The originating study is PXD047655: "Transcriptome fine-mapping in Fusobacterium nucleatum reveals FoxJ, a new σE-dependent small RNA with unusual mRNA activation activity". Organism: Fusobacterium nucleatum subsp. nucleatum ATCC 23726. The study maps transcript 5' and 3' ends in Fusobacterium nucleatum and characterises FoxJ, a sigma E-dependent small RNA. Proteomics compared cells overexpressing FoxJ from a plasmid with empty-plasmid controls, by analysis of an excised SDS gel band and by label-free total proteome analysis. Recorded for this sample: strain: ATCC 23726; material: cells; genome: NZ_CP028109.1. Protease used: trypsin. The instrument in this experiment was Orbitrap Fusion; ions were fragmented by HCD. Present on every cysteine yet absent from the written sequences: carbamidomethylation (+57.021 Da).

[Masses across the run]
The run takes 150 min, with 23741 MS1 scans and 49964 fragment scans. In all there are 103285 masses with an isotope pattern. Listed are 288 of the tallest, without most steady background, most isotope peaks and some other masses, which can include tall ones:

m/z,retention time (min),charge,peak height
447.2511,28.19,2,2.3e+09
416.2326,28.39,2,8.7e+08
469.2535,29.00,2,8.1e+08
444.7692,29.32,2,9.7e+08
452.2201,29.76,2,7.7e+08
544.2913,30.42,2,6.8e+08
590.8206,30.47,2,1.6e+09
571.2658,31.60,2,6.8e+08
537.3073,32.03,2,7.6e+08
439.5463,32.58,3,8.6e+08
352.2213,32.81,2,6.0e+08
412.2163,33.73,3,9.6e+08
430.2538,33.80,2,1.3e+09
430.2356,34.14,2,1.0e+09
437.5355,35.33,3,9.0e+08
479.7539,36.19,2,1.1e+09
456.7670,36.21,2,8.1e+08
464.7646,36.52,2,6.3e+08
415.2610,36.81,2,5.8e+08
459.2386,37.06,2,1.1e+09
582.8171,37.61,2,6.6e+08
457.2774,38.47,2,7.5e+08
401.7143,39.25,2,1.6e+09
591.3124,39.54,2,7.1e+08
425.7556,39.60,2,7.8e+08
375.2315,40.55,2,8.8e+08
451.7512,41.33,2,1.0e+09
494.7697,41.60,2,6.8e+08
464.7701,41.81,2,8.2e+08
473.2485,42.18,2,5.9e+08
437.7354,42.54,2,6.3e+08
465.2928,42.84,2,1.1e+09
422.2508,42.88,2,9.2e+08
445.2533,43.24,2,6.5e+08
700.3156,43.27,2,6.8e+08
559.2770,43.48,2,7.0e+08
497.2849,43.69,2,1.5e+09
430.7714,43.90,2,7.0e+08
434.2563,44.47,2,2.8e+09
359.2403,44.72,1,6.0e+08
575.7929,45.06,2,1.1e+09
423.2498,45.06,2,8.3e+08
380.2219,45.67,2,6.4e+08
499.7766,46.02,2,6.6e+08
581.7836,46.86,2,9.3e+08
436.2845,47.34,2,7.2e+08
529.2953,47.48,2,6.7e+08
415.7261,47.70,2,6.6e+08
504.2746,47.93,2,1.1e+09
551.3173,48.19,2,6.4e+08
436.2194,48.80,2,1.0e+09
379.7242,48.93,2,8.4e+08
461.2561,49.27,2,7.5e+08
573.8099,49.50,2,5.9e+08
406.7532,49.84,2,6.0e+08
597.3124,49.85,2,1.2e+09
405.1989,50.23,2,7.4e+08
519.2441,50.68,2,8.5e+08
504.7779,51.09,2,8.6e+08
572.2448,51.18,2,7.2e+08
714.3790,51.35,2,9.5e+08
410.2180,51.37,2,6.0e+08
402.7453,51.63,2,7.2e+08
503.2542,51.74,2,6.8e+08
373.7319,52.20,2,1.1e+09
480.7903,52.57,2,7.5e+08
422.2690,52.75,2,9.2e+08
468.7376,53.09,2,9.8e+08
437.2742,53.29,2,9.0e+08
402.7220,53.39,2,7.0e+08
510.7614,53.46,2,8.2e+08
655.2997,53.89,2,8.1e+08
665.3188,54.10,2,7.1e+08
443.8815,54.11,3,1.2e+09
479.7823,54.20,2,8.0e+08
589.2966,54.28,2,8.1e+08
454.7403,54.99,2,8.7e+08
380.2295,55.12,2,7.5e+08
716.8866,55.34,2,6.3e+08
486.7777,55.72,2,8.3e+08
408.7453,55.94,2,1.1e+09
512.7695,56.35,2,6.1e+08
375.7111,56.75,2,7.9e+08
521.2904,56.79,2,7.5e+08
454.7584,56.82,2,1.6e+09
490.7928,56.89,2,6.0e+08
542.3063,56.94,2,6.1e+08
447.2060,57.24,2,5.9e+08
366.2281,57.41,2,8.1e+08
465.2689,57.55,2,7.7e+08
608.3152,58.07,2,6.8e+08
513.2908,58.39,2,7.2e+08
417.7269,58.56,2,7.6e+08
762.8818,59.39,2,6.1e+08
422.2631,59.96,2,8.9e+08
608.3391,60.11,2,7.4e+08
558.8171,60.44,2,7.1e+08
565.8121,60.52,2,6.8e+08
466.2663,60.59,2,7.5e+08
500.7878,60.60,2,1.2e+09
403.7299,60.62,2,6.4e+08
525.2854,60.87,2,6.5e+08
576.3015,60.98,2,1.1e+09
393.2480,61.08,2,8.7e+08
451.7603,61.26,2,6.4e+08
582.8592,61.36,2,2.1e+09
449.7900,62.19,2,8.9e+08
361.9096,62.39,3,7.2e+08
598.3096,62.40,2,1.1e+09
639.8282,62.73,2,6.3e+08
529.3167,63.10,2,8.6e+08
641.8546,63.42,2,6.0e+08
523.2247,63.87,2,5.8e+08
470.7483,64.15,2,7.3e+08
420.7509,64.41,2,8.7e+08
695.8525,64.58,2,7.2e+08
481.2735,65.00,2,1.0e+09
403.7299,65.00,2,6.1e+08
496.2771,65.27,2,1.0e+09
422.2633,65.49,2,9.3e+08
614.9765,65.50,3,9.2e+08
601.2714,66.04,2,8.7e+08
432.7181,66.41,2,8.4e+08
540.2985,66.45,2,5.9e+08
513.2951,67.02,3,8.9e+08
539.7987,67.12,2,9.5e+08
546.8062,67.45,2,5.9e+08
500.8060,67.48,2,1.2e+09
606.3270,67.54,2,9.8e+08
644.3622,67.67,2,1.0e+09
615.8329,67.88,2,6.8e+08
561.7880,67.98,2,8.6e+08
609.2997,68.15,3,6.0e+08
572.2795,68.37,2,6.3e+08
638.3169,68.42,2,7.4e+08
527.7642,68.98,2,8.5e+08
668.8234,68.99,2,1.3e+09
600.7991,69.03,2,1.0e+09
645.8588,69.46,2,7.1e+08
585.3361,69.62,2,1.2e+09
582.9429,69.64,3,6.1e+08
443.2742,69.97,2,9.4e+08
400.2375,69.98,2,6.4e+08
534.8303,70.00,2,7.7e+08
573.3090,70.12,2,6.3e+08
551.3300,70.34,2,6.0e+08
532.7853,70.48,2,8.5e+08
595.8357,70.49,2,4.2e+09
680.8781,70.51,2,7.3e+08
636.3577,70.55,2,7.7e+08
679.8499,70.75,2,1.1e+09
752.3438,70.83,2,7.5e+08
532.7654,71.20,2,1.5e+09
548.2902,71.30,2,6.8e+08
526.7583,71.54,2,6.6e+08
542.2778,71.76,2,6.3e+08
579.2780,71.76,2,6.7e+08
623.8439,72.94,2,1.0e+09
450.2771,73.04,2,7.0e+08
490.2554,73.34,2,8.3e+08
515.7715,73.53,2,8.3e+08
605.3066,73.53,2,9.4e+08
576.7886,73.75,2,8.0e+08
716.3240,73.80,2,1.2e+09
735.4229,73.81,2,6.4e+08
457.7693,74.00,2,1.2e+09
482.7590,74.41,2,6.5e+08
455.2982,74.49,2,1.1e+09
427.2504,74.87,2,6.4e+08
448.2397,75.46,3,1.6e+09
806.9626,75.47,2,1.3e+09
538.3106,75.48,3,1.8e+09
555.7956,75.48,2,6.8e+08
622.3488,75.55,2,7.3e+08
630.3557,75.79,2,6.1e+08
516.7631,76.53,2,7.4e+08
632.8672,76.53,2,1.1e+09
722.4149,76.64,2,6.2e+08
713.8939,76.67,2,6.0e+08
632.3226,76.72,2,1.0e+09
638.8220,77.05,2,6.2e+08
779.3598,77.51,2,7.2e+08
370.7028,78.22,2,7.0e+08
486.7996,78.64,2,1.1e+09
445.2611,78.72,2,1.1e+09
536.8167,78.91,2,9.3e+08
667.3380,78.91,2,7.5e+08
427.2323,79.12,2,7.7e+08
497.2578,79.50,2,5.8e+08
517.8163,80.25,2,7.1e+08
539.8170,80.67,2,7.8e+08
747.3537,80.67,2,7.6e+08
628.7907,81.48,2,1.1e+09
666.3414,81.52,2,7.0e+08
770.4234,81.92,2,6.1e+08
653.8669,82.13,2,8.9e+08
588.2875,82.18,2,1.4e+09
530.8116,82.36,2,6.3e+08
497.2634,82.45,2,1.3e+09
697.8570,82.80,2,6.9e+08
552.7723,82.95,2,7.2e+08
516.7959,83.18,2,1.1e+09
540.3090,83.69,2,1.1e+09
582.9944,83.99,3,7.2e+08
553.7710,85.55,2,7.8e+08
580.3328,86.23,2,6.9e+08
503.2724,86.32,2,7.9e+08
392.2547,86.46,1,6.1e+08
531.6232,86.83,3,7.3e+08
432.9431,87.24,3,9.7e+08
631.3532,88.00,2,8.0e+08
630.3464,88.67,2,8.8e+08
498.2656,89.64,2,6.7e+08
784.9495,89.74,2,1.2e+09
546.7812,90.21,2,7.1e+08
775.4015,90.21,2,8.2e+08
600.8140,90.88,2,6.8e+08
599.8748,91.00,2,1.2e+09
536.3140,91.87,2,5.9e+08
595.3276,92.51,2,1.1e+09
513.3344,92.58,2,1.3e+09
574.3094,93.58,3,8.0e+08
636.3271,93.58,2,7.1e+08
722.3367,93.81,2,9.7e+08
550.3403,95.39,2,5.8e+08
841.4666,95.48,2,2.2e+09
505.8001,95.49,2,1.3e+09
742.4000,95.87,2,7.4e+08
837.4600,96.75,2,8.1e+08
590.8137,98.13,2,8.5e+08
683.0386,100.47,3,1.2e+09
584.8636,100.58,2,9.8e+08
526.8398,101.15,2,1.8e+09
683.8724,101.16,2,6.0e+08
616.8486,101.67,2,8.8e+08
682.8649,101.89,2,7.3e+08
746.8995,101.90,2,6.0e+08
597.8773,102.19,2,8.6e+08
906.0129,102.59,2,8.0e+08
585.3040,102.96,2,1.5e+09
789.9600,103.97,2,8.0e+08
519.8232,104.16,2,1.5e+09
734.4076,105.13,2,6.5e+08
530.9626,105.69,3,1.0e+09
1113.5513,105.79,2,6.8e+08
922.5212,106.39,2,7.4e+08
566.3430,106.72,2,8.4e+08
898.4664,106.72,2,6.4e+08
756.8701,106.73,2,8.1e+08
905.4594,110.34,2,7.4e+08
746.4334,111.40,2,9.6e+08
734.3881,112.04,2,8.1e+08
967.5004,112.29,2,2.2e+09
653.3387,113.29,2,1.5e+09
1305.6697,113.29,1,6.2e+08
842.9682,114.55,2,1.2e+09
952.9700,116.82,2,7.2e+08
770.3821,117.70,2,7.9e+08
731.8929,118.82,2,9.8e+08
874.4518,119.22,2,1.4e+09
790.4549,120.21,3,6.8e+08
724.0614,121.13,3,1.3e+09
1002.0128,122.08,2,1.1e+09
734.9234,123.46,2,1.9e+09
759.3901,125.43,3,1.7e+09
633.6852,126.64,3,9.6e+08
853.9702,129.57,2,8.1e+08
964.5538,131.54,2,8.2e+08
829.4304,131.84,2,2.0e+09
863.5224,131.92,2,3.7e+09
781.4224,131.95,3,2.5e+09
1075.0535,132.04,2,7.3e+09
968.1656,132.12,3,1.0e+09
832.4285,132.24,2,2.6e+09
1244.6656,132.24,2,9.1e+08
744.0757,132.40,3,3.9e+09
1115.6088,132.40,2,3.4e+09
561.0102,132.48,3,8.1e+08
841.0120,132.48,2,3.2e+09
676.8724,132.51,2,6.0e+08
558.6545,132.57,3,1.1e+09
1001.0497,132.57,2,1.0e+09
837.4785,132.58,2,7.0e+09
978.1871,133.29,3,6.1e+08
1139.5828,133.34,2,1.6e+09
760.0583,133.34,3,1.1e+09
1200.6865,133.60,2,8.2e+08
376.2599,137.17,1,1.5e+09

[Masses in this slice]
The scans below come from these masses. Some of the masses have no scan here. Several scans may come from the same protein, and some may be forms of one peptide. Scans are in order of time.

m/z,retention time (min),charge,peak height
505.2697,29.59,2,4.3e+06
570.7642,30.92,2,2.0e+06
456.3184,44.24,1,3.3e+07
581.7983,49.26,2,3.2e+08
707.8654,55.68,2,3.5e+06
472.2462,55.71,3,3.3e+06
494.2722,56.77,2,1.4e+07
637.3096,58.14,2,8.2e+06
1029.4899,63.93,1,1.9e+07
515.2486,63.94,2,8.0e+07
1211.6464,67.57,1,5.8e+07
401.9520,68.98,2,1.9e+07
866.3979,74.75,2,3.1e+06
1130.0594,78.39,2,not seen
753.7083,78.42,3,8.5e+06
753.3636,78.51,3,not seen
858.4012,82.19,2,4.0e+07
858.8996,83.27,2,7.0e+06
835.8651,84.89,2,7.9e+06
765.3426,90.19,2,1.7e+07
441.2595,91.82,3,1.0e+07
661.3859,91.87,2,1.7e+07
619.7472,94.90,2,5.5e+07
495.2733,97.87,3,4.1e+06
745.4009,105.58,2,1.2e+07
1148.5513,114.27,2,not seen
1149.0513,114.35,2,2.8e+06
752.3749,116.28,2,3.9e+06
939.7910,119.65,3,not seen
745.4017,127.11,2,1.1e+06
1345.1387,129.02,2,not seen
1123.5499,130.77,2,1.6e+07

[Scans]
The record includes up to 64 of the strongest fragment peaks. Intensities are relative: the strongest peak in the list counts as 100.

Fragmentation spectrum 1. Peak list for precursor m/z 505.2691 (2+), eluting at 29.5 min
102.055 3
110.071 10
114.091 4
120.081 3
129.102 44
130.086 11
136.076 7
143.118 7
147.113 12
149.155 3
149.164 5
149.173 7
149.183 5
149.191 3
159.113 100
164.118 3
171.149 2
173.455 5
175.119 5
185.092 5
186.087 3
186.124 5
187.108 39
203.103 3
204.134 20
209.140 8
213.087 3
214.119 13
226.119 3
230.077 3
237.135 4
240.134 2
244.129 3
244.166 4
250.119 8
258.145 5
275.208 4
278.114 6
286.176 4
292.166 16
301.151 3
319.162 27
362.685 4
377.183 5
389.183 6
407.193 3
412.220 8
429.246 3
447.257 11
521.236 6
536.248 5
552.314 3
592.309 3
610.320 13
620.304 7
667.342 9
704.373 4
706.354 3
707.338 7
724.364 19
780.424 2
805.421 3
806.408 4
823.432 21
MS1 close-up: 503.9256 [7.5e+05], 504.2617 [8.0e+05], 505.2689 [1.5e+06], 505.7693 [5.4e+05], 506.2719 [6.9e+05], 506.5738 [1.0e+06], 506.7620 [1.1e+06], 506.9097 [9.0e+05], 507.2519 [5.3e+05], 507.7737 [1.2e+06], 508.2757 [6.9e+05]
Labelled peaks:
m/z 147.11: y1
m/z 204.13: y2
m/z 319.16: y3
m/z 447.26: y4
m/z 610.32: y5
m/z 724.36: y6
m/z 362.69: y6++
m/z 823.43: y7
m/z 412.22: y7++
m/z 187.11: b2
m/z 286.18: b3
m/z 806.41: b7
m/z 129.10: y1-H2O
m/z 130.09: y1-NH3
m/z 186.12: y2-H2O
m/z 301.15: y3-H2O
m/z 429.25: y4-H2O
m/z 592.31: y5-H2O
m/z 706.35: y6-H2O
m/z 707.34: y6-NH3
m/z 805.42: y7-H2O
m/z 159.11: a2
m/z 214.12: int. VN
m/z 244.13: int. KD
m/z 250.12: int. NY-CO
m/z 278.11: int. NY
m/z 292.17: int. YK
m/z 377.18: int. VNY
m/z 407.19: int. YKD
m/z 521.24: int. NYKD
m/z 136.08: immonium Y
Putative IDs:
#1 SVVNYKDGK: confident

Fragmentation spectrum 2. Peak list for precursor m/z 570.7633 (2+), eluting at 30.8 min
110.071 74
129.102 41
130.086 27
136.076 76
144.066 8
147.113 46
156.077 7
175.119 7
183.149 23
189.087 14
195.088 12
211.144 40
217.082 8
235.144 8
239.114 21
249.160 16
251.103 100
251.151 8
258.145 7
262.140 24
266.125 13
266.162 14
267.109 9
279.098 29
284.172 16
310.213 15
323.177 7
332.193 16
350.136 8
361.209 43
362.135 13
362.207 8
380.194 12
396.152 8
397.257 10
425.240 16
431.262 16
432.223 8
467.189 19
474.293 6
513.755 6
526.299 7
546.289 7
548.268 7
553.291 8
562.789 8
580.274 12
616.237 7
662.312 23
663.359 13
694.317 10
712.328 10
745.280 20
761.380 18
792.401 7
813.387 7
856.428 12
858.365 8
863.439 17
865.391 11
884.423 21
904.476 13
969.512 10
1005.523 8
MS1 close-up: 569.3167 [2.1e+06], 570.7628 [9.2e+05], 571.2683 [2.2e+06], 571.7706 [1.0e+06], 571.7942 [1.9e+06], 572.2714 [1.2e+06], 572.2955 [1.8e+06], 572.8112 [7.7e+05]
Labelled peaks:
m/z 147.11: y1
m/z 362.21: y3
m/z 548.27: y5
m/z 662.31: y6
m/z 761.38: y7
m/z 217.08: b2
m/z 129.10: y1-H2O
m/z 130.09: y1-NH3
m/z 266.13: y5-NH3++
m/z 362.14: b3-H2O
m/z 189.09: a2
m/z 136.08: immonium Y
Putative IDs:
#1 DTYVNGENTK: confident
Likely interfering peptide: DYAEHEIHK (2+), giving b2 279.10, y2 284.17, b3 350.14, y3 397.26, y4 526.30, b5 616.24, y5 663.36, b6 745.28, y6 792.40, b7 858.37, y7 863.44

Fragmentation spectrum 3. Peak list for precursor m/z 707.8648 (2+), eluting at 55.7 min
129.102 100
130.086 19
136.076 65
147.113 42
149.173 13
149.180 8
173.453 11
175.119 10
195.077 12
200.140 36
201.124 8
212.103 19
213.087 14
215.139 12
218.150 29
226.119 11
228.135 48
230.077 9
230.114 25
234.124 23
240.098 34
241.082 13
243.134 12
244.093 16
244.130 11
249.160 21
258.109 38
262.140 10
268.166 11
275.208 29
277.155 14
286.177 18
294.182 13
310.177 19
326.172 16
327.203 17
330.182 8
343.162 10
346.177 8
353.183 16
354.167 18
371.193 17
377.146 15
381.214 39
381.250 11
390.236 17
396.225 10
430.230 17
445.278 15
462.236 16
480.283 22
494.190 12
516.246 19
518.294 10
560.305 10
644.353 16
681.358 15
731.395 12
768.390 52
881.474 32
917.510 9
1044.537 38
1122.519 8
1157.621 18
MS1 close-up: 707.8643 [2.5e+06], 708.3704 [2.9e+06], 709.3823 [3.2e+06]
Labelled peaks:
m/z 147.11: y1
m/z 275.21: y2
m/z 390.24: y3
m/z 518.29: y4
m/z 681.36: y5
m/z 768.39: y6
m/z 881.47: y7
m/z 1044.54: y8
m/z 1157.62: y9
m/z 258.11: b2
m/z 371.19: b3
m/z 129.10: y1-H2O
m/z 130.09: y1-NH3
m/z 240.10: b2-H2O
m/z 241.08: b2-NH3
m/z 353.18: b3-H2O
m/z 354.17: b3-NH3
m/z 516.25: b4-H2O
m/z 1122.52: b9-H2O
m/z 230.11: a2
m/z 201.12: int. IS
m/z 215.14: int. EI-CO
m/z 243.13: int. EI
m/z 244.09: int. QD
m/z 244.13: int. DK
m/z 249.16: int. IY-CO
m/z 277.16: int. IY
m/z 494.19: int. SYQD
m/z 136.08: immonium Y
Putative IDs:
#1 QEIYISYQDKK: confident

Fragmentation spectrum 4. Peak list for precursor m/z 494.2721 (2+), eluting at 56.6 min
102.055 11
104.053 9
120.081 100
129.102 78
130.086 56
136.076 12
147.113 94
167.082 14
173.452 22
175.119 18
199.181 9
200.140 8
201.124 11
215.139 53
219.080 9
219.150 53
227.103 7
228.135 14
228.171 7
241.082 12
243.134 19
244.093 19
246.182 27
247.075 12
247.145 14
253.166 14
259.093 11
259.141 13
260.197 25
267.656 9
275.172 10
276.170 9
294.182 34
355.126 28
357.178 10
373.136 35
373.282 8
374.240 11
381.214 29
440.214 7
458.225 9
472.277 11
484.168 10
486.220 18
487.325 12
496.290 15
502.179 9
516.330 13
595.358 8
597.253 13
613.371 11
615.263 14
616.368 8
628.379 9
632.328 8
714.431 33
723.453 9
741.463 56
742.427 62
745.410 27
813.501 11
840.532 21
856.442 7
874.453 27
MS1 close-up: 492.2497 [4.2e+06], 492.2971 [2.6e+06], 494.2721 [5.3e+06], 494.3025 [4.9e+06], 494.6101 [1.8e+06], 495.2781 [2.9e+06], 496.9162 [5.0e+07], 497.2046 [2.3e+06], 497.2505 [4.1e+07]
Labelled peaks:
m/z 147.11: y1
m/z 260.20: y2
m/z 373.28: y3
m/z 487.33: y4
m/z 616.37: y5
m/z 745.41: y6
m/z 874.45: y7
m/z 243.13: b2
m/z 615.26: b5
m/z 129.10: y1-H2O
m/z 130.09: y1-NH3
m/z 856.44: y7-H2O
m/z 597.25: b5-H2O
m/z 215.14: a2
m/z 355.13: int. EEN-H2O
m/z 357.18: int. ENL
m/z 373.14: int. EEN
m/z 486.22: int. EENL
m/z 502.18: int. EEEN
m/z 102.06: immonium E
Putative IDs:
#1 IEEENLIK: confident

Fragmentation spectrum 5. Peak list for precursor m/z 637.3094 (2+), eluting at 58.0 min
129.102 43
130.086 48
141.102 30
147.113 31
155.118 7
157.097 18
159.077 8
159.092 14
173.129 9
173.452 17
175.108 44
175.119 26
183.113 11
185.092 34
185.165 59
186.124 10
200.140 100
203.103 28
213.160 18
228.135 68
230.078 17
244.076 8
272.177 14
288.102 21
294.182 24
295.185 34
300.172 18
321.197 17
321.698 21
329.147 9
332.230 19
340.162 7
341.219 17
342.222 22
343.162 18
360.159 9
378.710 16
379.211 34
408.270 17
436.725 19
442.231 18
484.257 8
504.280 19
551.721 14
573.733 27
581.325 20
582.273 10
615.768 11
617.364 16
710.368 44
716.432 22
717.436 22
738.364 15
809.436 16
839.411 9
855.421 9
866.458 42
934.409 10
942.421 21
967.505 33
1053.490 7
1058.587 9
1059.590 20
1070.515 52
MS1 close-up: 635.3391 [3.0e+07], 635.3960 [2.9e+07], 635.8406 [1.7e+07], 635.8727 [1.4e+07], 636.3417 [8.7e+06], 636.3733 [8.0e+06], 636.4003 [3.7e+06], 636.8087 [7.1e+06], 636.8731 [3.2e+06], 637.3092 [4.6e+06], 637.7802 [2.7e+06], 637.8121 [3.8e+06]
Labelled peaks: no assignments
Putative IDs: unknown

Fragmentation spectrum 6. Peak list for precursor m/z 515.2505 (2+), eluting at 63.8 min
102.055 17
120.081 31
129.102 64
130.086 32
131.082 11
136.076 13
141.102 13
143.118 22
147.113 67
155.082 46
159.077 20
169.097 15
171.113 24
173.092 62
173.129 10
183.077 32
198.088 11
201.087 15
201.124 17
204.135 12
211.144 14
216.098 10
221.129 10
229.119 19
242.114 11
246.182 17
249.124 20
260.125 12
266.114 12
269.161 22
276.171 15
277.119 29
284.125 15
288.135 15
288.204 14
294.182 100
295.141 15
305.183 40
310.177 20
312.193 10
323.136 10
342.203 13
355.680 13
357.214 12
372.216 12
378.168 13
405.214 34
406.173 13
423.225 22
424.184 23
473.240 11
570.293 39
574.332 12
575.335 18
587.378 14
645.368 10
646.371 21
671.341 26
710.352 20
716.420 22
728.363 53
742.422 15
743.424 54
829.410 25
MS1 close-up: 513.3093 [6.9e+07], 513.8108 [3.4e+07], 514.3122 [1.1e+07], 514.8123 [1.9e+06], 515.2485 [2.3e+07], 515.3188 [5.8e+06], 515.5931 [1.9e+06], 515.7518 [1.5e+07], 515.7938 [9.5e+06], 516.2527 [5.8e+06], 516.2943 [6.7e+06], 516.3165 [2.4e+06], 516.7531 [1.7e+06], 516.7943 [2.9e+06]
Labelled peaks:
m/z 147.11: y1
m/z 294.18: y2
m/z 423.23: y3
m/z 570.29: y4
m/z 671.34: y5
m/z 728.36: y6
m/z 829.41: y7
m/z 201.09: b2
m/z 129.10: y1-H2O
m/z 130.09: y1-NH3
m/z 276.17: y2-H2O
m/z 405.21: y3-H2O
m/z 710.35: y6-H2O
m/z 355.68: y6-H2O++
m/z 183.08: b2-H2O
m/z 284.13: b3-H2O
m/z 102.06: a1
m/z 173.09: a2
m/z 131.08: int. TG-CO
m/z 159.08: int. TG
m/z 221.13: int. TF-CO
m/z 242.11: int. TGT-H2O
m/z 249.12: int. TF
m/z 260.13: int. TGT
m/z 277.12: int. FE
m/z 378.17: int. TFE
m/z 424.18: int. FEF
m/z 120.08: immonium F
Putative IDs:
#1 EATGTFEFK: confident

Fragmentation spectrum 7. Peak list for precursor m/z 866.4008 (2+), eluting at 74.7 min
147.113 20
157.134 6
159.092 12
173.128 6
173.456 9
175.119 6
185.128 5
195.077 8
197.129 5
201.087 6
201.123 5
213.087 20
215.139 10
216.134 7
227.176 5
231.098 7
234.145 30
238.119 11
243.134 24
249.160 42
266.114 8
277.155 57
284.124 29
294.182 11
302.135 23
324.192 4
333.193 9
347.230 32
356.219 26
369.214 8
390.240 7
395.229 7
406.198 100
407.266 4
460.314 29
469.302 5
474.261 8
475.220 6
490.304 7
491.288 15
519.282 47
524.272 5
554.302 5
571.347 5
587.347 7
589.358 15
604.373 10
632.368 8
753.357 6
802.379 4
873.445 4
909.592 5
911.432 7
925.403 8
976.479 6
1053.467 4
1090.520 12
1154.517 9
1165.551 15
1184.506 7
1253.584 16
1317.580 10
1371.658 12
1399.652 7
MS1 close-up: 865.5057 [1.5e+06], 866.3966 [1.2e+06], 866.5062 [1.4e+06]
Labelled peaks:
m/z 147.11: y1
m/z 294.18: y2
m/z 407.27: y3
m/z 554.30: y4
m/z 911.43: y7
m/z 1154.52: y9
m/z 1317.58: y10
m/z 231.10: b2
m/z 302.14: b3
m/z 277.16: y2-NH3
m/z 390.24: y3-NH3
m/z 490.30: y4-CH4SO
m/z 976.48: y8-CH4SO
m/z 1090.52: y9-CH4SO
m/z 1253.58: y10-CH4SO
m/z 213.09: b2-H2O
m/z 284.12: b3-H2O
Putative IDs:
#1 ETAIYNENNEM(ox)LFK: confident

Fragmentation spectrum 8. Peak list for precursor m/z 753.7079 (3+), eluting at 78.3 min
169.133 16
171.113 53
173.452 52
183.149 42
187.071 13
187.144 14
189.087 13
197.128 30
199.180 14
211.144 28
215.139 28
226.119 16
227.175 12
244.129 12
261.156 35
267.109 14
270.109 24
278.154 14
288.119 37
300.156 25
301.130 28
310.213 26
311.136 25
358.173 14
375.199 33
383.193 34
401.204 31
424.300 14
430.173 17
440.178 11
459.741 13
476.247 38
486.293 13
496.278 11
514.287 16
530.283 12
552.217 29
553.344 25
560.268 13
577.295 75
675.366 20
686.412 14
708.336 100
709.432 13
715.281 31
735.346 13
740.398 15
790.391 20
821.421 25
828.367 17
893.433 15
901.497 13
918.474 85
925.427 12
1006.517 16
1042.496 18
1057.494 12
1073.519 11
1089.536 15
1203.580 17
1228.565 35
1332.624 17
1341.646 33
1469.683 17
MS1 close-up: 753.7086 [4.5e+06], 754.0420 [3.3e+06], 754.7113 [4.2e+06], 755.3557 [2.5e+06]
Labelled peaks:
m/z 261.16: y2
m/z 375.20: y3
m/z 476.25: y4
m/z 577.30: y5
m/z 708.34: y6
m/z 821.42: y7
m/z 918.47: y8
m/z 459.74: y8++
m/z 1089.54: y10
m/z 1203.58: y11
m/z 1332.62: y12
m/z 1469.68: y13
m/z 735.35: y13++
m/z 1073.52: y19++
m/z 171.11: b2
m/z 300.16: b3
m/z 401.20: b4
m/z 514.29: b5
m/z 1341.65: b12
m/z 244.13: y2-NH3
m/z 358.17: y3-NH3
m/z 560.27: y5-NH3
m/z 383.19: b4-H2O
m/z 496.28: b5-H2O
m/z 486.29: a5
m/z 183.15: int. PL-CO
m/z 187.07: int. GE
m/z 187.14: int. TL-CO
m/z 197.13: int. TL-H2O
m/z 199.18: int. LI-CO
m/z 211.14: int. PL
m/z 215.14: int. TL
m/z 227.18: int. LI
m/z 267.11: int. HE
m/z 270.11: int. GET-H2O
m/z 288.12: int. GET
m/z 301.13: int. YH
m/z 430.17: int. YHE
Putative IDs:
#1 IGETLIYHENGNPLMTTNNK: confident

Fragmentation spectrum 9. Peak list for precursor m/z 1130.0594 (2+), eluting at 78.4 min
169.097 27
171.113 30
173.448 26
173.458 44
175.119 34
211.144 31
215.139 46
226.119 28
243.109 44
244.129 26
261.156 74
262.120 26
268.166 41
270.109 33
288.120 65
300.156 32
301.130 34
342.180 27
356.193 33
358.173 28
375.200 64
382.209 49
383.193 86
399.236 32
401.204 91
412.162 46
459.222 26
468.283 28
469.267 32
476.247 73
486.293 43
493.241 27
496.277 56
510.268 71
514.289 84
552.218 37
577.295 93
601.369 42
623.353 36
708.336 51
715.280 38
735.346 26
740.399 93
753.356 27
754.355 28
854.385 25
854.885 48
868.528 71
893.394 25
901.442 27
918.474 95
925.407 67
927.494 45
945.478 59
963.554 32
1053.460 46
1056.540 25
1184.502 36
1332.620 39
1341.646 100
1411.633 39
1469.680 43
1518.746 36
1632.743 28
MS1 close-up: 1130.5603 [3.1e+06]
The same neutral mass as scan 8, at another charge and at about the same time. The peaks in common include scan 8's y3, y4, y5, y6, y8, y12, y13 and y13++.
Labelled peaks:
m/z 261.16: y2
m/z 375.20: y3
m/z 476.25: y4
m/z 577.30: y5
m/z 708.34: y6
m/z 918.47: y8
m/z 1332.62: y12
m/z 1469.68: y13
m/z 735.35: y13++
m/z 1632.74: y14
m/z 171.11: b2
m/z 300.16: b3
m/z 401.20: b4
m/z 514.29: b5
m/z 927.49: b8
m/z 1056.54: b9
m/z 1341.65: b12
m/z 244.13: y2-NH3
m/z 358.17: y3-NH3
m/z 459.22: y4-NH3
m/z 901.44: y8-NH3
m/z 383.19: b4-H2O
m/z 496.28: b5-H2O
m/z 486.29: a5
m/z 211.14: int. PL
m/z 215.14: int. TL
m/z 270.11: int. GET-H2O
m/z 288.12: int. GET
m/z 301.13: int. YH
m/z 382.21: int. GNPL
Putative IDs:
#1 IGETLIYHENGNPLMTTNNK: confident

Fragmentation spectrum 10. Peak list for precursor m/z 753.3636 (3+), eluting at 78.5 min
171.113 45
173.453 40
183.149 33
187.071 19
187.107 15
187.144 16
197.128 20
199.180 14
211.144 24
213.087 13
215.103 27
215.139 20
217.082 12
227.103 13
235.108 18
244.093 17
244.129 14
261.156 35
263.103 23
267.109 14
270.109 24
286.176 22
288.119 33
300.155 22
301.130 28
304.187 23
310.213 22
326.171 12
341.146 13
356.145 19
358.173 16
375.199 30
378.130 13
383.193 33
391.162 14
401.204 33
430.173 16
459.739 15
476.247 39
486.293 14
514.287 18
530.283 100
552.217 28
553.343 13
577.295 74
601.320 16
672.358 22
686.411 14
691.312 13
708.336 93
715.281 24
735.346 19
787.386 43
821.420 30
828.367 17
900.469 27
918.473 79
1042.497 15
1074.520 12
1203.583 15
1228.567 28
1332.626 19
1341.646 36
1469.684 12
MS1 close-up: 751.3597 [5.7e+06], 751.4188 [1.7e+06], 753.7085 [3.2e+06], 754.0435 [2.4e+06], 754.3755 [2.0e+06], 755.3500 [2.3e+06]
Labelled peaks: no assignments
Putative IDs: no reliable match

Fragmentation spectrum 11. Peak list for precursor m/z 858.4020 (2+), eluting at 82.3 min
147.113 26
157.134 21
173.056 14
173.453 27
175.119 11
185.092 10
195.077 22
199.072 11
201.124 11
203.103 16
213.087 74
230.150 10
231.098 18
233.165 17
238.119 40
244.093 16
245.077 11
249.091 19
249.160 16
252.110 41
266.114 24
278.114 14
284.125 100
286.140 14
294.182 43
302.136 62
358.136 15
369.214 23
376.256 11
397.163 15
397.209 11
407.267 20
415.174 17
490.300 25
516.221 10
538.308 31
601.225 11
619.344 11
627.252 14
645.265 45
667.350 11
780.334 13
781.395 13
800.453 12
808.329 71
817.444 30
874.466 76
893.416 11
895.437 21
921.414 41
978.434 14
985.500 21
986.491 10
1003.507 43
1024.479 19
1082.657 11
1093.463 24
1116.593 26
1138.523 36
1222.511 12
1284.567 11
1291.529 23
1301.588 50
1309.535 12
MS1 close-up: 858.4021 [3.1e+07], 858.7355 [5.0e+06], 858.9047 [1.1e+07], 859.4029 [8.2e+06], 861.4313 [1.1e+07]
Compared with scan 7, this peptide measures about 16.00 Da lighter. Shared peaks include that scan's b2, b3, y1, y2 and y3. Moved by the same mass: scan 7's y4 to 538.31, y7 to 895.44, y9 to 1138.52, y10 to 1301.59.
Labelled peaks:
m/z 147.11: y1
m/z 294.18: y2
m/z 407.27: y3
m/z 538.31: y4
m/z 667.35: y5
m/z 781.40: y6
m/z 895.44: y7
m/z 1024.48: y8
m/z 1138.52: y9
m/z 1301.59: y10
m/z 231.10: b2
m/z 302.14: b3
m/z 1309.54: b11
m/z 1284.57: y10-NH3
m/z 213.09: b2-H2O
m/z 284.13: b3-H2O
m/z 397.21: b4-H2O
m/z 1291.53: b11-H2O
m/z 203.10: a2
m/z 358.14: int. NEN
Putative IDs:
#1 ETAIYNENNEMLFK: confident
Likely interfering peptide: HNYTEYLGDESFLEGPTENTKK (3+), giving b2 252.11, y3 376.26, b3 415.17, y4 490.30, b4 516.22, y5 619.34, b5 645.27, b6 808.33, y7 817.44, y8 874.47, b7 921.41, b8 978.43, y9 1003.51, b9 1093.46, y10 1116.59, b10 1222.51

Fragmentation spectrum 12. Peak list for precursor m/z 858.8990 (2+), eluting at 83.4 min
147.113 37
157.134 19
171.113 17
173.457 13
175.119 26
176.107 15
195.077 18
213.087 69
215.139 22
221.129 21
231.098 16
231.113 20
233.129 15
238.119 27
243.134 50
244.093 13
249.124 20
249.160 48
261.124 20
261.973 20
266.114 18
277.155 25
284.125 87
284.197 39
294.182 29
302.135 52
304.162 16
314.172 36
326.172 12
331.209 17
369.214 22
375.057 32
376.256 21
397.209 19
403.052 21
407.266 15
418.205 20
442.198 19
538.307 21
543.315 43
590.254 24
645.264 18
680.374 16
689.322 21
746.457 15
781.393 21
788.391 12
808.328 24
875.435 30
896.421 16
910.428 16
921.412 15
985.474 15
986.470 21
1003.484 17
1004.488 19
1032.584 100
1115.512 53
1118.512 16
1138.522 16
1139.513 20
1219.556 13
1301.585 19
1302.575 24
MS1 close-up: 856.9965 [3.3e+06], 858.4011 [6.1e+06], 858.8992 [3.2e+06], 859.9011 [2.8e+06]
Compared with scan 11, the neutral mass is about 0.99 Da heavier. Shared peaks include that scan's b2, b3, y1, y2, y3, y4 and y6. Moved by the same mass: scan 11's y7 to 896.42, y9 to 1139.51, y10 to 1302.58.
Labelled peaks:
m/z 147.11: y1
m/z 294.18: y2
m/z 407.27: y3
m/z 538.31: y4
m/z 781.39: y6
m/z 896.42: y7
m/z 1139.51: y9
m/z 1302.58: y10
m/z 231.10: b2
m/z 302.14: b3
m/z 277.16: y2-NH3
m/z 213.09: b2-H2O
m/z 284.13: b3-H2O
m/z 397.21: b4-H2O
Putative IDs:
#1 ETAIYNEN(deam)NEMLFK: likely
#2 ETAIYNENNEMLFK isolated at M+1: unlikely
The extra dalton could be deamidation or an isotope peak.

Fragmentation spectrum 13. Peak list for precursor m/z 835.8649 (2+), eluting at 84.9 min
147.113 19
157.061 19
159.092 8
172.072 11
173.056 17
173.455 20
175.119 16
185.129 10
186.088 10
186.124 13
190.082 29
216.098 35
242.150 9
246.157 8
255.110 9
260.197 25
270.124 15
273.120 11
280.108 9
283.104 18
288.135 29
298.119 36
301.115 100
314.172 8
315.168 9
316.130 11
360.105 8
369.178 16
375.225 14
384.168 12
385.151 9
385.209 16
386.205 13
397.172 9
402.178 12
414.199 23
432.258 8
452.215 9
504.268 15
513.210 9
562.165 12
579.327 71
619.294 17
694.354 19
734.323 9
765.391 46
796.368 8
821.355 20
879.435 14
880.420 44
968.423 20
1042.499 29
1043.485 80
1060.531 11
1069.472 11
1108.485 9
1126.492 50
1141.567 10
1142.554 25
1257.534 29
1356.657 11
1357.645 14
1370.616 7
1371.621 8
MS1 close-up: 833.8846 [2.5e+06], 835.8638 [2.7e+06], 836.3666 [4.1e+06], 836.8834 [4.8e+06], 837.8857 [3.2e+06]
Labelled peaks:
m/z 147.11: y1
m/z 260.20: y2
m/z 375.23: y3
m/z 504.27: y4
m/z 619.29: y5
m/z 734.32: y6
m/z 821.36: y7
m/z 968.42: y8
m/z 1069.47: y9
m/z 1126.49: y10
m/z 1257.53: y11
m/z 1370.62: y12
m/z 173.06: b2
m/z 301.12: b3
m/z 414.20: b4
m/z 402.18: y7-H2O++
m/z 1108.49: y10-H2O
m/z 283.10: b3-H2O
m/z 397.17: b4-NH3
m/z 273.12: a3
m/z 386.21: a4
m/z 360.11: int. DDE
m/z 1371.62: y12 M+1
Putative IDs:
#1 N(deam)GQLMGTFSDDEDLK: probable

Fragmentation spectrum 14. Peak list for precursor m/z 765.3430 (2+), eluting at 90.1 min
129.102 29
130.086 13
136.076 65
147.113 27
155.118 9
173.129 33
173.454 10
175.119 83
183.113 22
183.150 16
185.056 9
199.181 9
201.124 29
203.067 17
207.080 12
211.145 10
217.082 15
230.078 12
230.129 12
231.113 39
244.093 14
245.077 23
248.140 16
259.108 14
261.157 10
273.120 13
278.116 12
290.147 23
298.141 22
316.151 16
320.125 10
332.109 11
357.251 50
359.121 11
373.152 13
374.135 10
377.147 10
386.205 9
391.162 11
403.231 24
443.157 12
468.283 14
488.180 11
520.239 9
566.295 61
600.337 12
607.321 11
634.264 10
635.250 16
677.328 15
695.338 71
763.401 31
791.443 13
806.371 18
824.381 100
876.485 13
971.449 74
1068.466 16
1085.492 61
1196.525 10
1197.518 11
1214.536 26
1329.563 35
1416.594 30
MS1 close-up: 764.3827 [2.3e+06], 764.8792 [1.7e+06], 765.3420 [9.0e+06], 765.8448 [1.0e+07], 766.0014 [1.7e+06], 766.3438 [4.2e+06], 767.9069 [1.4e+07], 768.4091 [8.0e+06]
Labelled peaks:
m/z 175.12: y1
m/z 290.15: y2
m/z 403.23: y3
m/z 566.30: y4
m/z 695.34: y5
m/z 824.38: y6
m/z 971.45: y7
m/z 1085.49: y8
m/z 1214.54: y9
m/z 1329.56: y10
m/z 1416.59: y11
m/z 201.12: b2
m/z 316.15: b3
m/z 273.12: y2-NH3
m/z 386.21: y3-NH3
m/z 677.33: y5-H2O
m/z 806.37: y6-H2O
m/z 1068.47: y8-NH3
m/z 1196.53: y9-H2O
m/z 1197.52: y9-NH3
m/z 183.11: b2-H2O
m/z 298.14: b3-H2O
m/z 173.13: a2
m/z 185.06: int. SD-H2O
m/z 203.07: int. SD
m/z 217.08: int. DE-CO
m/z 244.09: int. EN
m/z 245.08: int. DE
m/z 332.11: int. SDE
m/z 359.12: int. DEN
m/z 136.08: immonium Y
Putative IDs:
#1 LSDENFEEYLDR: confident
Likely interfering peptide: QFDNFIYNEPIK (2+), giving y1 147.11, y3 357.25, b3 391.16, y5 600.34, y6 763.40, y7 876.49

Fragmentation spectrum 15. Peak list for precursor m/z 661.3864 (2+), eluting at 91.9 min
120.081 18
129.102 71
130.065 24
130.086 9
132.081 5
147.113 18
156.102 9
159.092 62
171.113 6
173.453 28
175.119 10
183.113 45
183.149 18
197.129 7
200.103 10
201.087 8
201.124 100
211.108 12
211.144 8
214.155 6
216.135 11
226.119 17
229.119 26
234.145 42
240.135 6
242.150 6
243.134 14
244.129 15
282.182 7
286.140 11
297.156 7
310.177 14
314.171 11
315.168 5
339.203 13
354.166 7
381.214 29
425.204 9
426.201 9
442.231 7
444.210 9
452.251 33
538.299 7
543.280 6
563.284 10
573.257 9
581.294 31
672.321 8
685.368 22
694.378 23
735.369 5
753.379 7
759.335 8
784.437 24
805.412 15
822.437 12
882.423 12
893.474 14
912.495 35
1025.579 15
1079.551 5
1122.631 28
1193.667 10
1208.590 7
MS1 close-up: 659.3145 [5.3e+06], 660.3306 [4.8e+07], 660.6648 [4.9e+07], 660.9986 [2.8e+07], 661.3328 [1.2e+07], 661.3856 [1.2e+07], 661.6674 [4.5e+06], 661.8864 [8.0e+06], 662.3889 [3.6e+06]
Labelled peaks:
m/z 175.12: y1
m/z 538.30: y4
m/z 685.37: y5
m/z 784.44: y6
m/z 912.50: y7
m/z 1025.58: y8
m/z 1122.63: y9
m/z 1193.67: y10
m/z 183.11: b2-NH3
m/z 120.08: immonium F
Putative IDs:
#1 KAPLQVFSYLR: confident
Likely interfering peptide: EVVADKEEWAQIEAFSK (3+), giving y1 147.11, b2 229.12, y2 234.15, y3 381.21, y4 452.25, y5 581.29, y6 694.38, y7 822.44, y8 893.47, y9 1079.55, y10 1208.59

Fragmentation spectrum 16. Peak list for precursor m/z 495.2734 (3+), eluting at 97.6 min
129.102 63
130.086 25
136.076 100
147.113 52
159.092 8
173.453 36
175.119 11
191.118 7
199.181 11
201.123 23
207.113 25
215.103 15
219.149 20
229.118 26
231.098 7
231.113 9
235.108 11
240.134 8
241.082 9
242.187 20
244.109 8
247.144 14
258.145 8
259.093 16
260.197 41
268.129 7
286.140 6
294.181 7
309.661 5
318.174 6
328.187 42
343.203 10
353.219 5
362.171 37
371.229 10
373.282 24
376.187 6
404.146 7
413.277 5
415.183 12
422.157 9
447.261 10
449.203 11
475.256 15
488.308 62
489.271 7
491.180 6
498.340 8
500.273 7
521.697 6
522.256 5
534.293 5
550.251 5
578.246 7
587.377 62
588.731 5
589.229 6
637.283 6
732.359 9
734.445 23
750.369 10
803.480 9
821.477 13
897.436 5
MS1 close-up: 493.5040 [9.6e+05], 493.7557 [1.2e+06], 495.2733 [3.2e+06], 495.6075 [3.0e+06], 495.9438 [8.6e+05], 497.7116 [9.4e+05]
Labelled peaks:
m/z 147.11: y1
m/z 260.20: y2
m/z 373.28: y3
m/z 488.31: y4
m/z 587.38: y5
m/z 734.45: y6
m/z 821.48: y7
m/z 242.19: b2
m/z 371.23: b3
m/z 500.27: b4
m/z 750.37: b6
m/z 897.44: b7
m/z 129.10: y1-H2O
m/z 130.09: y1-NH3
m/z 353.22: b3-H2O
m/z 732.36: b6-H2O
m/z 489.27: precursor-H2O+++
m/z 201.12: int. DL-CO
m/z 207.11: int. SF-CO
m/z 215.10: int. VD
m/z 219.15: int. FV-CO
m/z 229.12: int. DL
m/z 231.10: int. EE-CO
m/z 235.11: int. SF
m/z 240.13: int. KE-H2O
m/z 241.08: int. EE-H2O
m/z 247.14: int. FV
m/z 258.15: int. KE
m/z 259.09: int. EE
m/z 328.19: int. VDL
m/z 362.17: int. FVD
m/z 404.15: int. EEY-H2O
m/z 422.16: int. EEY
m/z 449.20: int. SFVD
m/z 475.26: int. FVDL
m/z 550.25: int. KEEY
m/z 136.08: immonium Y
Putative IDs:
#1 LKEEYSFVDLIK: confident

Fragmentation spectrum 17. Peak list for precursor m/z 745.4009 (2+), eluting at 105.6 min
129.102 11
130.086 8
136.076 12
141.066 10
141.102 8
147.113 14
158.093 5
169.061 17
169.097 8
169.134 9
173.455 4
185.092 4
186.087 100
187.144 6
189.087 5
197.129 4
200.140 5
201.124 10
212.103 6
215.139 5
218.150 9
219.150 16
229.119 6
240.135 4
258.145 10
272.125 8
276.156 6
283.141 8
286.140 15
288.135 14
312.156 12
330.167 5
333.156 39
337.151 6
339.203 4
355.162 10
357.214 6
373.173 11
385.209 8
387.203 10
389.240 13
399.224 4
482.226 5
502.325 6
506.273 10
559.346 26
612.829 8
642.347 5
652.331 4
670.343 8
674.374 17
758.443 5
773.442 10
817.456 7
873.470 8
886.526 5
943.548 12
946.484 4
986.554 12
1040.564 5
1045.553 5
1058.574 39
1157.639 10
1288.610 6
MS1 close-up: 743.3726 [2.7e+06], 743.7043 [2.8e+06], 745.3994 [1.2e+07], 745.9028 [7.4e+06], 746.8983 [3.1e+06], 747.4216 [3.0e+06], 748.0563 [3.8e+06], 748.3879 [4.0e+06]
Labelled peaks:
m/z 147.11: y1
m/z 276.16: y2
m/z 389.24: y3
m/z 502.33: y4
m/z 559.35: y5
m/z 674.37: y6
m/z 773.44: y7
m/z 886.53: y8
m/z 943.55: y9
m/z 1058.57: y10
m/z 1157.64: y11
m/z 186.09: b2
m/z 333.16: b3
m/z 129.10: y1-H2O
m/z 130.09: y1-NH3
m/z 258.15: y2-H2O
m/z 1040.56: y10-H2O
m/z 169.06: b2-NH3
m/z 158.09: a2
m/z 272.13: int. VDG
m/z 286.14: int. DGL
m/z 385.21: int. VDGL
m/z 399.22: int. DGLL
Putative IDs:
#1 ANFVDGLVDGLLEK: confident

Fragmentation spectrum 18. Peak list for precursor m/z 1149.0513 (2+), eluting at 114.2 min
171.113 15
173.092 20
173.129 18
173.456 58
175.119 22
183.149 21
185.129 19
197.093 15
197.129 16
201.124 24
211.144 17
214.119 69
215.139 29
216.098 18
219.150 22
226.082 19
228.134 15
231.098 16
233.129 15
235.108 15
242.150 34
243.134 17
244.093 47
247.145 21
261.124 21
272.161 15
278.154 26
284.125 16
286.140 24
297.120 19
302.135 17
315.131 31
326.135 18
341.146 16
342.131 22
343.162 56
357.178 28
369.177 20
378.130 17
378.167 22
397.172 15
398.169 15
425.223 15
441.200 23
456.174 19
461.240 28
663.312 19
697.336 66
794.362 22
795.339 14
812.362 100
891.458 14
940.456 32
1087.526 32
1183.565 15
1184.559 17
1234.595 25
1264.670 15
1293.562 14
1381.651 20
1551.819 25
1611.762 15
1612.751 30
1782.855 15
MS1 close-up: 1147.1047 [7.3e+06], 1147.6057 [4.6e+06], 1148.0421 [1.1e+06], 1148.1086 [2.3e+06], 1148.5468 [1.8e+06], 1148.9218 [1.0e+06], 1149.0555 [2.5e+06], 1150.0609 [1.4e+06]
Labelled peaks:
m/z 278.15: y2
m/z 425.22: y3
m/z 697.34: y6
m/z 812.36: y7
m/z 940.46: y8
m/z 1087.53: y9
m/z 1234.60: y10
m/z 1611.76: y13
m/z 214.12: b2
m/z 343.16: b3
m/z 261.12: y2-NH3
m/z 795.34: y7-NH3
m/z 197.09: b2-NH3
m/z 326.14: b3-NH3
m/z 397.17: b4-NH3
m/z 272.16: int. TGI
m/z 284.13: int. EAT-H2O
m/z 297.12: int. NEA-H2O
m/z 302.14: int. EAT
m/z 315.13: int. NEA
m/z 378.17: int. TEF
Putative IDs:
#1 VNEATGITEFFFKN(deam)GNTFMK isolated at M+1: possible

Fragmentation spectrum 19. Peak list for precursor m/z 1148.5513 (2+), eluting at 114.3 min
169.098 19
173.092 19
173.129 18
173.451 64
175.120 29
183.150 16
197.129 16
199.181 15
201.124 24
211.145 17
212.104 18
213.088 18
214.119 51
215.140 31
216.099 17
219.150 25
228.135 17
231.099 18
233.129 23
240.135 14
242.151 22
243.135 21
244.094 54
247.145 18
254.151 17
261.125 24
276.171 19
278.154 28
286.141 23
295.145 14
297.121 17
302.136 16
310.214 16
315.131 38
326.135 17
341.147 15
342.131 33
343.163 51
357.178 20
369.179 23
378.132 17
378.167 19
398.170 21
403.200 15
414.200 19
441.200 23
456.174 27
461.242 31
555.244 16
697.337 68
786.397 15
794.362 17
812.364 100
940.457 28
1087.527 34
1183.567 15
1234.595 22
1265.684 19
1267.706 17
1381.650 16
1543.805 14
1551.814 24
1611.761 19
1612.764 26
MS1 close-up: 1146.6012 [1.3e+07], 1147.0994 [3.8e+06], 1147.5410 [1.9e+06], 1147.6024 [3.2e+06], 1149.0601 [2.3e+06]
Labelled peaks:
m/z 278.15: y2
m/z 697.34: y6
m/z 812.36: y7
m/z 940.46: y8
m/z 1087.53: y9
m/z 1234.60: y10
m/z 1611.76: y13
m/z 214.12: b2
m/z 343.16: b3
m/z 414.20: b4
m/z 786.40: b8
m/z 261.13: y2-NH3
m/z 326.14: b3-NH3
m/z 555.24: b6-NH3
m/z 297.12: int. NEA-H2O
m/z 302.14: int. EAT
m/z 315.13: int. NEA
m/z 378.17: int. TEF
m/z 1612.76: y13 M+1
Putative IDs:
#1 VNEATGITEFFFKN(deam)GNTFMK: confident

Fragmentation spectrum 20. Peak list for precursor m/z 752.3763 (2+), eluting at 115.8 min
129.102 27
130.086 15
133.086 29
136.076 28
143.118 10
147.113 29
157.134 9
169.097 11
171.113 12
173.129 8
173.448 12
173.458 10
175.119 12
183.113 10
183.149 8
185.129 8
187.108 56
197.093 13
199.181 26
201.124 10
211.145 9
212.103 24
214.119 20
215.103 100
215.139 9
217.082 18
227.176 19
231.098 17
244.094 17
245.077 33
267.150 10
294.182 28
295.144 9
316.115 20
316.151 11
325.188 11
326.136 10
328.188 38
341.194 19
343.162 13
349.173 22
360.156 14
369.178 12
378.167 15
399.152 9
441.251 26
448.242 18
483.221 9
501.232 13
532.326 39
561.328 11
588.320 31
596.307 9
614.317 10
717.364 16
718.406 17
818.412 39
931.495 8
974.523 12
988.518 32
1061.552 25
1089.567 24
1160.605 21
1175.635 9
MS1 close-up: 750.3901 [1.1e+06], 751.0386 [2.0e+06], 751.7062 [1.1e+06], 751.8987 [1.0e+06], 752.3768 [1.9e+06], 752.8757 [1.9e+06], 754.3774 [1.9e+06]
Labelled peaks:
m/z 147.11: y1
m/z 294.18: y2
m/z 441.25: y3
m/z 588.32: y4
m/z 717.36: y5
m/z 818.41: y6
m/z 931.50: y7
m/z 988.52: y8
m/z 1089.57: y9
m/z 1160.61: y10
m/z 214.12: b2
m/z 343.16: b3
m/z 129.10: y1-H2O
m/z 130.09: y1-NH3
m/z 197.09: b2-NH3
m/z 326.14: b3-NH3
m/z 360.16: int. TEF-H2O
m/z 378.17: int. TEF
Putative IDs:
#1 VNEATGITEFFFK isolated at M+1: probable

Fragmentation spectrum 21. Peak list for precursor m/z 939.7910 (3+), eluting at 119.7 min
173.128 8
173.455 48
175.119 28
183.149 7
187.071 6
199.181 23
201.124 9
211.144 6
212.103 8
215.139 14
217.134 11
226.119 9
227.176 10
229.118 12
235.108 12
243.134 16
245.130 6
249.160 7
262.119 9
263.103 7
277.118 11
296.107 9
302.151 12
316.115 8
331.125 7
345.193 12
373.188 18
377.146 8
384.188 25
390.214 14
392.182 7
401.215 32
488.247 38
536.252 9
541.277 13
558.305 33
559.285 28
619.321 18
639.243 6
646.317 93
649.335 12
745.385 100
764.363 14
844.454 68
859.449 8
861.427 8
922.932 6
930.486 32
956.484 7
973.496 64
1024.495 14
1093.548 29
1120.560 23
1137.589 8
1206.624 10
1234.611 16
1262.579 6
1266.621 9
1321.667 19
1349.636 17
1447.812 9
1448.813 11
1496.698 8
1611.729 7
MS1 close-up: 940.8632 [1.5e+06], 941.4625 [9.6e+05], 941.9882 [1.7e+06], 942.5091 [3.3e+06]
Labelled peaks:
m/z 175.12: y1
m/z 401.22: y3
m/z 488.25: y4
m/z 559.29: y5
m/z 646.32: y6
m/z 745.39: y7
m/z 844.45: y8
m/z 973.50: y9
m/z 1120.56: y10
m/z 1234.61: y11
m/z 1349.64: y12
m/z 1496.70: y13
m/z 1611.73: y14
m/z 390.21: b3
m/z 558.31: b5
m/z 859.45: b8
m/z 930.49: b9
m/z 1093.55: b10
m/z 1206.62: b11
m/z 1321.67: b12
m/z 922.93: b16++
m/z 384.19: y3-NH3
m/z 373.19: b3-NH3
m/z 541.28: b5-NH3
m/z 201.12: int. LD-CO
m/z 212.10: int. NP
m/z 217.13: int. PF-CO
m/z 229.12: int. LD
m/z 235.11: int. AY
m/z 245.13: int. PF
m/z 262.12: int. FN
m/z 263.10: int. DF
m/z 277.12: int. FE
m/z 302.15: int. PFG
m/z 377.15: int. FDN
m/z 392.18: int. YLD
m/z 536.25: int. PFGAY
m/z 649.34: int. PFGAYL
Putative IDs:
#1 KFNPAPFGAYLDFDNFEVVSASPER: confident

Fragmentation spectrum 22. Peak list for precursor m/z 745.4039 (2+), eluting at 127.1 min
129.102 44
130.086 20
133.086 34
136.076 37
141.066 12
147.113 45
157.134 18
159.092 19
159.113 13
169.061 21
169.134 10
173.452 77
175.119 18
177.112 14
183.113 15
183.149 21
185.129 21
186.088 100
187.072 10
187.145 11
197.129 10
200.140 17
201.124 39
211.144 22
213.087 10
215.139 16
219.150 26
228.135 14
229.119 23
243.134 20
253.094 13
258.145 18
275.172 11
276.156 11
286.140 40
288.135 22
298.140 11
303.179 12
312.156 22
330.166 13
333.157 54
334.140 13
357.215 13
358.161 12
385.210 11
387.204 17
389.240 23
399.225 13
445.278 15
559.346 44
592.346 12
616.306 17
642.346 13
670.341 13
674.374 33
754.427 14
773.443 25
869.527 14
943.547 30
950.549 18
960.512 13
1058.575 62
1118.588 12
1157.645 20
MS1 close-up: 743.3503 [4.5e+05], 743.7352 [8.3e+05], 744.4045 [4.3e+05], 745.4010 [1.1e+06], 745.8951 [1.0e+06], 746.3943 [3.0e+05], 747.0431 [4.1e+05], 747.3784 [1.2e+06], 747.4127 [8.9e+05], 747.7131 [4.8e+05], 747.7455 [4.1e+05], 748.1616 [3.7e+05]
The same precursor as scan 17, but 22 min later. The peaks in common include scan 17's y2, y3, y5, y6, y7, y9, y10 and y11.
Labelled peaks:
m/z 147.11: y1
m/z 276.16: y2
m/z 389.24: y3
m/z 559.35: y5
m/z 674.37: y6
m/z 773.44: y7
m/z 943.55: y9
m/z 1058.58: y10
m/z 1157.65: y11
m/z 186.09: b2
m/z 333.16: b3
m/z 129.10: y1-H2O
m/z 130.09: y1-NH3
m/z 258.15: y2-H2O
m/z 169.06: b2-NH3
m/z 286.14: int. DGL
m/z 385.21: int. VDGL
m/z 399.23: int. DGLL
Putative IDs:
#1 ANFVDGLVDGLLEK: probable

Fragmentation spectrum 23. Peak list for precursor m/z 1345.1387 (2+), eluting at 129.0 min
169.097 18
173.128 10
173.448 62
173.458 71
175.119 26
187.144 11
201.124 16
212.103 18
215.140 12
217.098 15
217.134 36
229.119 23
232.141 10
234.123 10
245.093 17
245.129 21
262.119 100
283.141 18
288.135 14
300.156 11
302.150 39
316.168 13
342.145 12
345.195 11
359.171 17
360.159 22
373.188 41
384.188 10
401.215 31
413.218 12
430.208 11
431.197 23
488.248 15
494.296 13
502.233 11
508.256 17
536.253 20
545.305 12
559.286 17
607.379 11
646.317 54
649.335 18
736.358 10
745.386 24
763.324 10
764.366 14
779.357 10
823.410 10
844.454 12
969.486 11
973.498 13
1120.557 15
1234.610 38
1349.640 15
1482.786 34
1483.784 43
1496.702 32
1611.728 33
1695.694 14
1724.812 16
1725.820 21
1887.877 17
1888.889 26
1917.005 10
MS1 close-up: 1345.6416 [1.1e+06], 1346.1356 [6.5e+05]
Against scan 21, the neutral mass is about 128.09 Da lighter. Shared peaks include scan 21's y7, y8, y9, y10, y11, y12, y13 and y14. Shifted by that mass: that scan's b3 to 262.12 (b2 here), b5 to 430.21 (b4 here).
Labelled peaks:
m/z 175.12: y1
m/z 401.22: y3
m/z 488.25: y4
m/z 559.29: y5
m/z 646.32: y6
m/z 745.39: y7
m/z 844.45: y8
m/z 973.50: y9
m/z 1120.56: y10
m/z 1234.61: y11
m/z 1349.64: y12
m/z 1496.70: y13
m/z 1611.73: y14
m/z 1724.81: y15
m/z 1887.88: y16
m/z 262.12: b2
m/z 359.17: b3
m/z 430.21: b4
m/z 384.19: y3-NH3
m/z 245.09: b2-NH3
m/z 342.15: b3-NH3
m/z 234.12: a2
m/z 283.14: int. NPA
m/z 302.15: int. PFG
m/z 316.17: int. APF
m/z 373.19: int. APFG
m/z 413.22: int. PAPF
m/z 536.25: int. PFGAY
m/z 649.34: int. PFGAYL
m/z 1725.82: y15 M+1
m/z 1888.89: y16 M+1
Putative IDs:
#1 FNPAPFGAYLDFDNFEVVSASPER: confident

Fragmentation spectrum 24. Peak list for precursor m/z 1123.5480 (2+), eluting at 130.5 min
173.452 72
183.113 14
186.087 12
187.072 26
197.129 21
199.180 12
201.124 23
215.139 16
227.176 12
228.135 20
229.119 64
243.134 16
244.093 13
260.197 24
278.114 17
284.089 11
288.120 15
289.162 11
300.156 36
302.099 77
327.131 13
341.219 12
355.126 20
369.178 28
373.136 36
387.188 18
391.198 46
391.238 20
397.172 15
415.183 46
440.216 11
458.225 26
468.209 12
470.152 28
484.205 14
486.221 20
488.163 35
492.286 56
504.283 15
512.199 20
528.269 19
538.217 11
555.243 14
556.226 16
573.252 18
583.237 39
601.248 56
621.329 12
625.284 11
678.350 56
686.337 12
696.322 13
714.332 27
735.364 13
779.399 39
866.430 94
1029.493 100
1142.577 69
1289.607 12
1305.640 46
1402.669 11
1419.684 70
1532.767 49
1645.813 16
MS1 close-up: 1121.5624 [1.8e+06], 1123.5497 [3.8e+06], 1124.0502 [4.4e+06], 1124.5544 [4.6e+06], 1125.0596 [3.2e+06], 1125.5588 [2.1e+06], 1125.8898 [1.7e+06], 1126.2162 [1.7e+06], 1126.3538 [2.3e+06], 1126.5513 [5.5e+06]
Labelled peaks:
m/z 260.20: y2
m/z 391.24: y3
m/z 492.29: y4
m/z 621.33: y5
m/z 678.35: y6
m/z 779.40: y7
m/z 866.43: y8
m/z 1029.49: y9
m/z 1142.58: y10
m/z 1305.64: y11
m/z 1419.68: y12
m/z 1532.77: y13
m/z 229.12: b2
m/z 300.16: b3
m/z 415.18: b4
m/z 601.25: b6
m/z 714.33: b7
m/z 1402.67: y12-NH3
m/z 397.17: b4-H2O
m/z 583.24: b6-H2O
m/z 696.32: b7-H2O
m/z 201.12: a2
m/z 387.19: a4
m/z 573.25: a6
m/z 686.34: a7
m/z 187.07: int. DA
m/z 199.18: int. II-CO
m/z 215.14: int. EI-CO
m/z 227.18: int. II
m/z 228.14: int. IN
m/z 243.13: int. EI
m/z 244.09: int. AN(deam)G
m/z 278.11: int. NY
m/z 288.12: int. TGE
m/z 302.10: int. DAN(deam)
m/z 341.22: int. IIN
m/z 373.14: int. AN(deam)GE
m/z 391.20: int. INY
m/z 440.22: int. YLY
m/z 504.28: int. IINY
Putative IDs:
#1 IDAN(deam)GEIINYLYSTGETMLK: confident

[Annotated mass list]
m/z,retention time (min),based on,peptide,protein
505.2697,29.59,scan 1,SVVNYKDGK,MORN repeat protein (D5RB12)
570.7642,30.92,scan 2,DTYVNGENTK,MORN repeat protein (D5RB12)
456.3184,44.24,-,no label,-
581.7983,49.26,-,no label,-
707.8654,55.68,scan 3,QEIYISYQDKK,pabB
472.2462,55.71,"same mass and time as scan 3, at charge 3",QEIYISYQDKK,pabB
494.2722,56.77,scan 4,IEEENLIK,pabB
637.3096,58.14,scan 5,no label,-
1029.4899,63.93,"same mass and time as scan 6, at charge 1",EATGTFEFK,MORN repeat protein (D5RB12)
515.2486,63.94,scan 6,EATGTFEFK,MORN repeat protein (D5RB12)
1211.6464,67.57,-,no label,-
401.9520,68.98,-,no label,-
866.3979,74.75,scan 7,ETAIYNENNEM(ox)LFK,MORN repeat protein (D5RB12)
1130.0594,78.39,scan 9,IGETLIYHENGNPLMTTNNK,MORN repeat protein (D5RB12)
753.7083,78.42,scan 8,IGETLIYHENGNPLMTTNNK,MORN repeat protein (D5RB12)
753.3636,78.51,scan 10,no label,-
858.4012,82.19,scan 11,ETAIYNENNEMLFK,MORN repeat protein (D5RB12)
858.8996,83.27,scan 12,ETAIYNEN(deam)NEMLFK (uncertain),MORN repeat protein (D5RB12)
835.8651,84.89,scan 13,N(deam)GQLMGTFSDDEDLK,MORN repeat protein (D5RB12)
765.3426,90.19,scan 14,LSDENFEEYLDR,pabB
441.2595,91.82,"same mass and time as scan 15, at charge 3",KAPLQVFSYLR,pabB
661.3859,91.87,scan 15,KAPLQVFSYLR,pabB
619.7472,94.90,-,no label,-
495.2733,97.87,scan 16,LKEEYSFVDLIK,pabB
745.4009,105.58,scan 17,ANFVDGLVDGLLEK,MORN repeat protein (D5RB12)
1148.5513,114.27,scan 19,VNEATGITEFFFKN(deam)GNTFMK,MORN repeat protein (D5RB12)
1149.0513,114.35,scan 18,VNEATGITEFFFKN(deam)GNTFMK isolated at M+1 (uncertain),"MORN repeat protein (D5RB12), if the peptide is right"
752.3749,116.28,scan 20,VNEATGITEFFFK isolated at M+1,MORN repeat protein (D5RB12)
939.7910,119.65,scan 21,KFNPAPFGAYLDFDNFEVVSASPER,pabB
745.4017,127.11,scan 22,ANFVDGLVDGLLEK,MORN repeat protein (D5RB12)
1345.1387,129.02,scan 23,FNPAPFGAYLDFDNFEVVSASPER,pabB
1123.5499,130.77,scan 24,IDAN(deam)GEIINYLYSTGETMLK,MORN repeat protein (D5RB12)

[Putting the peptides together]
- Scans 1, 2, 6, 7, 8, 9, 11, 12, 13, 17, 19, 20, 22 and 24: 10 peptides of MORN repeat protein (HMPREF0397_0397, D5RB12). These scans cover residues 37-45, 53-66, 77-86, 93-107, 123-156, 189-228 and 234-242 of its 276 residues. Scan 18 may belong here too.
- Scans 3, 4, 14, 15, 16, 21 and 23: 7 peptides of Anthranilate synthase component 1 (pabB, D5RFM2). These scans cover residues 70-81, 144-154, 168-175, 222-257 and 346-357 of its 450 residues.